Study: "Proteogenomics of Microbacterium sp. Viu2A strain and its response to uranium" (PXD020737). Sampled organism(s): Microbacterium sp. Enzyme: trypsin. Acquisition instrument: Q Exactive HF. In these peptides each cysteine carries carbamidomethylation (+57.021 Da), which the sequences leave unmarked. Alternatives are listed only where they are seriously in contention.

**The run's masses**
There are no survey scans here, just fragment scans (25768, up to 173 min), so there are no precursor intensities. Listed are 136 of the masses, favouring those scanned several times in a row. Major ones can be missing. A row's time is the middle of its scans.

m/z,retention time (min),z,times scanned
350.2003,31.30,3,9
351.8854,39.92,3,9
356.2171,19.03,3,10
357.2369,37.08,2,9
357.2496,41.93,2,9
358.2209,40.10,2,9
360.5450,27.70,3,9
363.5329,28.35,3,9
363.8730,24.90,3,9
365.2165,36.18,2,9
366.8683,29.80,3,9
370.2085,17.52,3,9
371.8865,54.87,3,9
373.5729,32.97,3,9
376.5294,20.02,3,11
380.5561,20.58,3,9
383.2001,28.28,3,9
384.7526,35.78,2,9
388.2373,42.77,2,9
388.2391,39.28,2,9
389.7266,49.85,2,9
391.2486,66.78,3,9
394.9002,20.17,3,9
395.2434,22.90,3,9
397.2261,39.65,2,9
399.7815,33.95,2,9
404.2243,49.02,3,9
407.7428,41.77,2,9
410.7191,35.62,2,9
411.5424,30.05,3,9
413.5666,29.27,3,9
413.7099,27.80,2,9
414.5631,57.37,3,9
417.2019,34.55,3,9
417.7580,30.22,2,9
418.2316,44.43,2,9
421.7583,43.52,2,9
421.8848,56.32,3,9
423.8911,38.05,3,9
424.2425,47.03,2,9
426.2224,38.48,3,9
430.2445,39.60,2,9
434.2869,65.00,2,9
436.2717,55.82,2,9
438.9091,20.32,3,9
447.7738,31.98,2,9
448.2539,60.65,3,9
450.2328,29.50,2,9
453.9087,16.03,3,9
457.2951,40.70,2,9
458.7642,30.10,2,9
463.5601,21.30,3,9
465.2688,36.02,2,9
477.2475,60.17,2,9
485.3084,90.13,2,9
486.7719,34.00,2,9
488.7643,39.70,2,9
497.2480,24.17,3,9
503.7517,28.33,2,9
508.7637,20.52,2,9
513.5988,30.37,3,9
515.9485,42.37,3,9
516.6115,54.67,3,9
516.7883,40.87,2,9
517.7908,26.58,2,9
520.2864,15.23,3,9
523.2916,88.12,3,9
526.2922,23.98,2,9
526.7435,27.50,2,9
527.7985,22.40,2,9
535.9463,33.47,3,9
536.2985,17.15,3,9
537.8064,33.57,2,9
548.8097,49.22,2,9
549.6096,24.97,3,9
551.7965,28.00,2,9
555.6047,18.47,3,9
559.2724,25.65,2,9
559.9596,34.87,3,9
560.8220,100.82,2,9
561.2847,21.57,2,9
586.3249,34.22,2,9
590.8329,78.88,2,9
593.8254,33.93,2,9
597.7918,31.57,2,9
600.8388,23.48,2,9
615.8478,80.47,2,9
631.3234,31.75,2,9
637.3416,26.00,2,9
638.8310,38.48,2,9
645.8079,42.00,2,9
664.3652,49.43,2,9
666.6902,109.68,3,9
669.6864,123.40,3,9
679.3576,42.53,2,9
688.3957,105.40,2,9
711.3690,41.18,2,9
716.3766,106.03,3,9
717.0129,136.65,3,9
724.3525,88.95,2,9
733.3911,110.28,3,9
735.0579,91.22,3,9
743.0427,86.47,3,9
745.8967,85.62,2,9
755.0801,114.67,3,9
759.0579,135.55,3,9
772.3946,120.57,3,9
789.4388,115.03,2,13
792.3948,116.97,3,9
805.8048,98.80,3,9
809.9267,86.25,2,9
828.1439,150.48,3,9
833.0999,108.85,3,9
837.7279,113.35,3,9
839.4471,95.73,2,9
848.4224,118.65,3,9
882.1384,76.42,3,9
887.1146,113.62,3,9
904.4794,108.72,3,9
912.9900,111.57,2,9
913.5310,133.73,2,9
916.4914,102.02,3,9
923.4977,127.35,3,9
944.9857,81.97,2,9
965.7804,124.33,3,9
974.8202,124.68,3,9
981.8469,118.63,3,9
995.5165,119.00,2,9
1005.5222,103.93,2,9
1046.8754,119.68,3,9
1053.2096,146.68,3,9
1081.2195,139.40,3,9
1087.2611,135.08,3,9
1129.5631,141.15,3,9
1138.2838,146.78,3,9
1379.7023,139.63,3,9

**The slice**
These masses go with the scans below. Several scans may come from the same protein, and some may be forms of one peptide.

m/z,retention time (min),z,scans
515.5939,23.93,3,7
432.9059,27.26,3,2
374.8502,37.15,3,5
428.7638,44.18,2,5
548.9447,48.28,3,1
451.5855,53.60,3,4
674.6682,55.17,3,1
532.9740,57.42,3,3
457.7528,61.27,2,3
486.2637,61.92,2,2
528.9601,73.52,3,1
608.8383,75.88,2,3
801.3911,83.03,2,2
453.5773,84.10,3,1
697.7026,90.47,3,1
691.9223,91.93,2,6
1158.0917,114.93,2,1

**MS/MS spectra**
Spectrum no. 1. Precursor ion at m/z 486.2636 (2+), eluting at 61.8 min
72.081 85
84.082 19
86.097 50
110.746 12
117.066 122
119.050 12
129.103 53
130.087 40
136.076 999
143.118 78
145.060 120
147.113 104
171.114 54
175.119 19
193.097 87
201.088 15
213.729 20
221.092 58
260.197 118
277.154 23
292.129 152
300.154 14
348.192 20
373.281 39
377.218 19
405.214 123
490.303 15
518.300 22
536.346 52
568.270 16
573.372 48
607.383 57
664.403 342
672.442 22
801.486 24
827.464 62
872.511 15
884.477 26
Interpreted peaks:
imm. K-NH3: 84.082
imm. L/I: 86.097
a2: 117.066
y1-H2O: 129.103
y1-NH3: 130.087
imm. Y: 136.076
b2: 145.060
y1: 147.113
GY-CO internal: 193.097
GY internal: 221.092
y2: 260.197
YL internal: 277.154
YGA internal: 292.129
AYL internal: 348.192
y3: 373.281
GAYL internal: 405.214
y4: 536.346
y5: 607.383
y6: 664.403
y7: 827.464
y8: 884.477
Proposed peptide: SGYGAYLLK
Assignment confidence: 99%
From: Glucose-1-phosphate thymidylyltransferase RfbA (rfbA, A0ACD4B2Y3, Microbacterium maritypicum)

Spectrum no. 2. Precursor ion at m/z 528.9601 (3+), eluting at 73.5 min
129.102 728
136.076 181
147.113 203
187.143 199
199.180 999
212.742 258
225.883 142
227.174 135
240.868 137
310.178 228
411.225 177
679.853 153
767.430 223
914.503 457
Interpreted peaks:
y1-H2O: 129.102
imm. Y: 136.076
y1: 147.113
a2: 199.180
b2: 227.174
y2: 310.178
y3: 411.225
y13++: 679.853
y7: 767.430
y8: 914.503
Proposed peptide: LLGDGSKFGVSITYK
Assignment confidence: 90%
From: Glucose-1-phosphate thymidylyltransferase RfbA (rfbA, A0ACD4B2Y3, Microbacterium maritypicum)

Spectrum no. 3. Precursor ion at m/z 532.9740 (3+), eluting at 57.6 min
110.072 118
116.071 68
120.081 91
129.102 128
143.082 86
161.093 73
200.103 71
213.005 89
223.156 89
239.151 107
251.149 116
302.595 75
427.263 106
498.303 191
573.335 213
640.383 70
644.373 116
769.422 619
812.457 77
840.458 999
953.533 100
Interpreted peaks:
AA internal: 143.082
AQ internal: 200.103
y6: 573.335
b6: 640.383
y7: 644.373
b7: 769.422
a8: 812.457
b8: 840.458
b9: 953.533
Proposed peptide: LVRAEAEAIAAQKVGA
Assignment confidence: 90%
From: Small ribosomal subunit protein uS5 (rpsE, A0A4Y4B1K9, Microbacterium maritypicum)

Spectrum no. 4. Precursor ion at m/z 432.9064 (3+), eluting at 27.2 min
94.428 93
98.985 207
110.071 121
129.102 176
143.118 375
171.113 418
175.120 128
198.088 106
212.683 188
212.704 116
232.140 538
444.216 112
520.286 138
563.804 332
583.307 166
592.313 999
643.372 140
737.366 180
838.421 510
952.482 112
Interpreted peaks:
a2: 143.118
b2: 171.113
y2: 232.140
y4: 444.216
y10++: 520.286
y11++: 563.804
y12-H2O++: 583.307
y12++: 592.313
y7-NH3: 737.366
y8-NH3: 838.421
Proposed peptide: IGSAITGPRPDRG
Assignment confidence: 90%
From: Pyridoxal phosphate homeostasis protein (MLI01_10810, A0A4Y4B3K5, Microbacterium maritypicum)

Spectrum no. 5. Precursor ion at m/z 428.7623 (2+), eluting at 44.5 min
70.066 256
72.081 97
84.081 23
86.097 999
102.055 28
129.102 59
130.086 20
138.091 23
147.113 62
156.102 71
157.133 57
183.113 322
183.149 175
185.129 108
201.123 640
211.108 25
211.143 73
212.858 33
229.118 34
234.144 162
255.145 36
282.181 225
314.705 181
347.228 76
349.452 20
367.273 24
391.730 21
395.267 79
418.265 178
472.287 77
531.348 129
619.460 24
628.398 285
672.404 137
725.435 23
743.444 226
Interpreted peaks:
imm. P: 70.066
imm. V: 72.081
imm. K-NH3: 84.081
imm. L/I: 86.097
a1: 102.055
y1-H2O: 129.102
y1-NH3: 130.086
y1: 147.113
LA-CO internal: 157.133
PL-CO internal: 183.149
LA internal: 185.129
a2: 201.123
b2-H2O: 211.108
PL internal: 211.143
b2: 229.118
y2: 234.144
PLA internal: 282.181
y6++: 314.705
y3: 347.228
PLAI internal: 395.267
y4: 418.265
y5: 531.348
y6: 628.398
Proposed peptide: EVPLAISK
Assignment confidence: 99%
From: Small ribosomal subunit protein uS5 (rpsE, A0A4Y4B1K9, Microbacterium maritypicum)

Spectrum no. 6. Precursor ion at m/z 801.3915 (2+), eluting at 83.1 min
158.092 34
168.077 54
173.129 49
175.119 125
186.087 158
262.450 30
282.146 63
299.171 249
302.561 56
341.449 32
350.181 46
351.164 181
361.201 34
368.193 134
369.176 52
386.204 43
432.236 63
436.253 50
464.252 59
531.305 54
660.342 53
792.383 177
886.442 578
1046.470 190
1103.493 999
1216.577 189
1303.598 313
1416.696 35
Interpreted peaks:
a2: 158.092
b2-H2O: 168.077
y1: 175.119
b2: 186.087
b3-NH3: 282.146
b3: 299.171
y2: 361.201
b4-H2O: 368.193
b4-NH3: 369.176
b4: 386.204
y3: 432.236
y4: 531.305
y5: 660.342
p-H2O++: 792.383
y7: 886.442
y8: 1046.470
y9: 1103.493
y10: 1216.577
y12: 1416.696
Proposed peptide: QGLSIGCPEEVAWR
Assignment confidence: 99%
From: Glucose-1-phosphate thymidylyltransferase RfbA (rfbA, A0ACD4B2Y3, Microbacterium maritypicum)

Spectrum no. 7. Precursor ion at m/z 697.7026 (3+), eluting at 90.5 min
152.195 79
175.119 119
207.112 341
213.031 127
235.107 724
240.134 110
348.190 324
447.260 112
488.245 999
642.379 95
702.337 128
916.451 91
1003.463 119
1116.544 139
Interpreted peaks:
y1: 175.119
a2: 207.112
b2: 235.107
b3: 348.190
b4: 447.260
y4: 488.245
y6: 702.337
y8: 916.451
y9: 1003.463
y10: 1116.544
Proposed peptide: YALVIGTEKLSDVVDPTDR
Assignment confidence: 99%
From: Beta-ketoacyl-[acyl-carrier-protein] synthase III (F6W70_09190, A0A4Y4B9M6, Microbacterium maritypicum)

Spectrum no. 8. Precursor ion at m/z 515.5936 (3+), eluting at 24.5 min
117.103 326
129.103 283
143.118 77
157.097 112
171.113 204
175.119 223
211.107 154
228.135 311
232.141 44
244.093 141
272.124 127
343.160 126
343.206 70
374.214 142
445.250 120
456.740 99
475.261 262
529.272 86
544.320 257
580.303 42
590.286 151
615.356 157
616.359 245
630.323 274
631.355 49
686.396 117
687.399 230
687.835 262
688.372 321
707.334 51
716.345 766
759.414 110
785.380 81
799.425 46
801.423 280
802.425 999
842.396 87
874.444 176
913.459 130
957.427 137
Interpreted peaks:
a2: 143.118
b2: 171.113
y1: 175.119
y4: 475.261
y9++: 529.272
y5: 590.286
y11++: 630.323
y12++: 687.835
y13-H2O++: 707.334
y13++: 716.345
Proposed peptide: IGDTTVRPDDAQTR
Assignment confidence: 99%
From: 50S ribosomal protein L30 (rpmD, A0ACD4B4B2, Microbacterium maritypicum)

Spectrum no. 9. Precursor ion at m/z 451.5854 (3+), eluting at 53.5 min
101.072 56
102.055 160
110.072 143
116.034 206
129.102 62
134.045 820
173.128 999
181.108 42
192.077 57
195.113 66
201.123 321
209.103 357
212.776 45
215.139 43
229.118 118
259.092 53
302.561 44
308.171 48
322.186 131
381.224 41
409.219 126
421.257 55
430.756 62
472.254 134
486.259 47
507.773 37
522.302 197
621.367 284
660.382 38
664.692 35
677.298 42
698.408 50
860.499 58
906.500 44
Interpreted peaks:
imm. E: 102.055
imm. H: 110.072
y1-H2O: 116.034
y1: 134.045
a2: 173.128
AH-CO internal: 181.108
b2: 201.123
AH internal: 209.103
y2-H2O: 229.118
EE internal: 259.092
VAH internal: 308.171
AHL internal: 322.186
a4: 381.224
b4: 409.219
VAHL internal: 421.257
b5: 522.302
b6: 621.367
Proposed peptide: TVAHLVKVEEID
Assignment confidence: 90%
From: 50S ribosomal protein L30 (rpmD, A0ACD4B4B2, Microbacterium maritypicum)

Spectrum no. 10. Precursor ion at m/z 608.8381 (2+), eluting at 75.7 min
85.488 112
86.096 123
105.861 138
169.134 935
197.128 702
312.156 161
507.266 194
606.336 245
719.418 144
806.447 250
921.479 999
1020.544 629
Interpreted peaks:
imm. L/I: 86.096
a2: 169.134
b2: 197.128
PVD internal: 312.156
y4: 507.266
y5: 606.336
y6: 719.418
y7: 806.447
y8: 921.479
y9: 1020.544
Proposed peptide: VPVDSLVFGQR
Assignment confidence: 99%
From: M20/M25/M40 family metallo-hydrolase (NMQ05_09200, A0ACD4BAY0, Microbacterium maritypicum)

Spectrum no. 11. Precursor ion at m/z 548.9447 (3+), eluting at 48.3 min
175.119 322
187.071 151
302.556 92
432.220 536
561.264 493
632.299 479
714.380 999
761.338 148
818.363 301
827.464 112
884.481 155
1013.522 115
Interpreted peaks:
y1: 175.119
GE internal: 187.071
y4: 432.220
y5: 561.264
y6: 632.299
b6: 714.380
y7: 761.338
y8: 818.363
b7: 827.464
b8: 884.481
b9: 1013.522
Proposed peptide: IRELSDIGEAEGAER
Assignment confidence: 99%
From: Aldehyde dehydrogenase family protein (NMQ05_07535, A0ACD4BA85, Microbacterium maritypicum)

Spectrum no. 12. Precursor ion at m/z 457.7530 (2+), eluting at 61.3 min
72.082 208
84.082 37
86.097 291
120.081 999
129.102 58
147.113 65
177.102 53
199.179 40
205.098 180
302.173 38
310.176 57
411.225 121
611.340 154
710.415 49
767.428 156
Against scan 2, the neutral mass is about 670.37 Da lighter. The peaks in common include scan 2's y1, y2, y3 and y7.
Interpreted peaks:
imm. V: 72.082
imm. K-NH3: 84.082
imm. L/I: 86.097
imm. F: 120.081
y1-H2O: 129.102
y1: 147.113
a2: 177.102
b2: 205.098
SIT internal: 302.173
y2: 310.176
y3: 411.225
y5: 611.340
y6: 710.415
y7: 767.428
Proposed peptide: FGVSITYK
Assignment confidence: 99%
From: Glucose-1-phosphate thymidylyltransferase RfbA (rfbA, A0ACD4B2Y3, Microbacterium maritypicum)

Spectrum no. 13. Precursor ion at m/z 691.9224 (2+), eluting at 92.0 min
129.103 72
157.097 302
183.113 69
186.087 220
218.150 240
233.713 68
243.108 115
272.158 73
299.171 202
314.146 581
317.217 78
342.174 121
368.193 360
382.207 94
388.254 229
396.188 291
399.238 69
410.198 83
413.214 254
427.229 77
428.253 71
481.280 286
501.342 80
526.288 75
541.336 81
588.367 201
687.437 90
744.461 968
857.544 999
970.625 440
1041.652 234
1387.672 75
Interpreted peaks:
a2: 129.103
b2: 157.097
AN internal: 186.087
y2: 218.150
GAN internal: 243.108
SLA internal: 272.158
NAI internal: 299.171
GANA internal: 314.146
y3: 317.217
b4: 342.174
y4: 388.254
b5-NH3: 396.188
b5: 413.214
y5: 501.342
b6: 526.288
y6: 588.367
y7: 687.437
y8: 744.461
y9: 857.544
y10: 970.625
y11: 1041.652
Proposed peptide: VGANAILGVSLAVAK
Assignment confidence: 99%
From: Phosphopyruvate hydratase (eno, A0ACD4B373, Microbacterium maritypicum)

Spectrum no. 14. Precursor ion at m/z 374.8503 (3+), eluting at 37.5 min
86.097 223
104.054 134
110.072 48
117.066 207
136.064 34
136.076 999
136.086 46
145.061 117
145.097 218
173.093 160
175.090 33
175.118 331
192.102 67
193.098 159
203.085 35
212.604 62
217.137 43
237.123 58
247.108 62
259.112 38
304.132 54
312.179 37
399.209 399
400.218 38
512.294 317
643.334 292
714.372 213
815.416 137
Interpreted peaks:
imm. L/I: 86.097
imm. M: 104.054
imm. H: 110.072
a2: 117.066
imm. Y: 136.076
b2: 145.061
TA-CO internal: 145.097
TA internal: 173.093
AM-CO internal: 175.090
y1: 175.118
AM internal: 203.085
TAM internal: 304.132
y2: 312.179
y3: 399.209
y4: 512.294
y5: 643.334
y6: 714.372
y7: 815.416
Proposed peptide: SGYTAMLSHR
Assignment confidence: 99%
From: Phosphopyruvate hydratase (eno, A0ACD4B373, Microbacterium maritypicum)

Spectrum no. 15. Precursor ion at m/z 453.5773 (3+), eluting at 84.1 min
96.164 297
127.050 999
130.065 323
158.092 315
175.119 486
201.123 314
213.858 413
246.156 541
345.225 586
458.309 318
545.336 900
Interpreted peaks:
y1-NH3: 158.092
y1: 175.119
SL internal: 201.123
y2: 246.156
y3: 345.225
y4: 458.309
y5: 545.336
Proposed peptide: GDLDRWASLVAR
Assignment confidence: 90%
From: Phenylacetate-coenzyme A ligase (MLI01_12730, A0A4Y4B3Q9, Microbacterium maritypicum)

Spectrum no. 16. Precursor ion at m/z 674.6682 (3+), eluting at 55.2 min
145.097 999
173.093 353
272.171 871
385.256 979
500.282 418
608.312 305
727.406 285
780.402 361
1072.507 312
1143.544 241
Interpreted peaks:
a2: 145.097
b2: 173.093
y2: 272.171
y3: 385.256
y4: 500.282
PRQPE internal: 608.312
y6: 727.406
b7: 780.402
y9: 1072.507
y10: 1143.544
Proposed peptide: TAPRQPEVADDDNLDLPR
Assignment confidence: 90%
From: TIGR00730 family Rossman fold protein (PWF71_09855, A0AAJ5V9K5, Microbacterium maritypicum)

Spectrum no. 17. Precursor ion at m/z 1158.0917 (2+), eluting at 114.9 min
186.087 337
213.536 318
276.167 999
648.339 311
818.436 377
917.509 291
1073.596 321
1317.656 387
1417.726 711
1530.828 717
Interpreted peaks:
b2: 186.087
y2: 276.167
y6: 648.339
y8: 818.436
y9: 917.509
y11: 1073.596
y13: 1317.656
Proposed peptide: ANASLDDVLVEDGVVGISGIDTR
Assignment confidence: 90%
From: Carbamoyl phosphate synthase small chain (carA, A0AAD3X6U0, Microbacterium maritypicum)

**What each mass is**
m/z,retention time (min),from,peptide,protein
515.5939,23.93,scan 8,IGDTTVRPDDAQTR,rpmD
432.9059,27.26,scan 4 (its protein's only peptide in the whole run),IGSAITGPRPDRG,Pyridoxal phosphate homeostasis protein (A0A4Y4B3K5) (rests on one peptide)
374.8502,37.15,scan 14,SGYTAMLSHR,eno
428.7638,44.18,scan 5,EVPLAISK,rpsE
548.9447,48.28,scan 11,IRELSDIGEAEGAER,Aldehyde dehydrogenase family protein (A0ACD4BA85)
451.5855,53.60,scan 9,TVAHLVKVEEID,rpmD
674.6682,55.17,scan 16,TAPRQPEVADDDNLDLPR,TIGR00730 family Rossman fold protein (A0AAJ5V9K5)
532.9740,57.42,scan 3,LVRAEAEAIAAQKVGA,rpsE
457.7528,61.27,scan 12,FGVSITYK,rfbA
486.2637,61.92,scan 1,SGYGAYLLK,rfbA
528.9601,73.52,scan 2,LLGDGSKFGVSITYK,rfbA
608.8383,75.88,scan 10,VPVDSLVFGQR,M20/M25/M40 family metallo-hydrolase (A0ACD4BAY0)
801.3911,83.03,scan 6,QGLSIGCPEEVAWR,rfbA
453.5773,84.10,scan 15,GDLDRWASLVAR,Phenylacetate-coenzyme A ligase (A0A4Y4B3Q9)
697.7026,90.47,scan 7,YALVIGTEKLSDVVDPTDR,Beta-ketoacyl-[acyl-carrier-protein] synthase III (A0A4Y4B9M6)
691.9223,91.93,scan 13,VGANAILGVSLAVAK,eno
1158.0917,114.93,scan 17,ANASLDDVLVEDGVVGISGIDTR,carA

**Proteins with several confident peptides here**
- Scans 1, 2, 6 and 12: 4 peptides of Glucose-1-phosphate thymidylyltransferase RfbA (rfbA, A0ACD4B2Y3, Microbacterium maritypicum). These scans cover residues 64-78, 243-256 and 275-283 of its 290 residues.
- Scans 3 and 5: 2 peptides of Small ribosomal subunit protein uS5 (rpsE, A0A4Y4B1K9, Microbacterium maritypicum). These scans cover residues 104-111 and 218-233 of its 233 residues.
- Scans 8 and 9: 2 peptides of 50S ribosomal protein L30 (rpmD, A0ACD4B4B2, Microbacterium maritypicum). These scans cover residues 32-45 and 50-61 of its 61 residues.
- Scans 13 and 14: 2 peptides of Phosphopyruvate hydratase (eno, A0ACD4B373, Microbacterium maritypicum). These scans cover residues 106-120 and 355-364 of its 426 residues.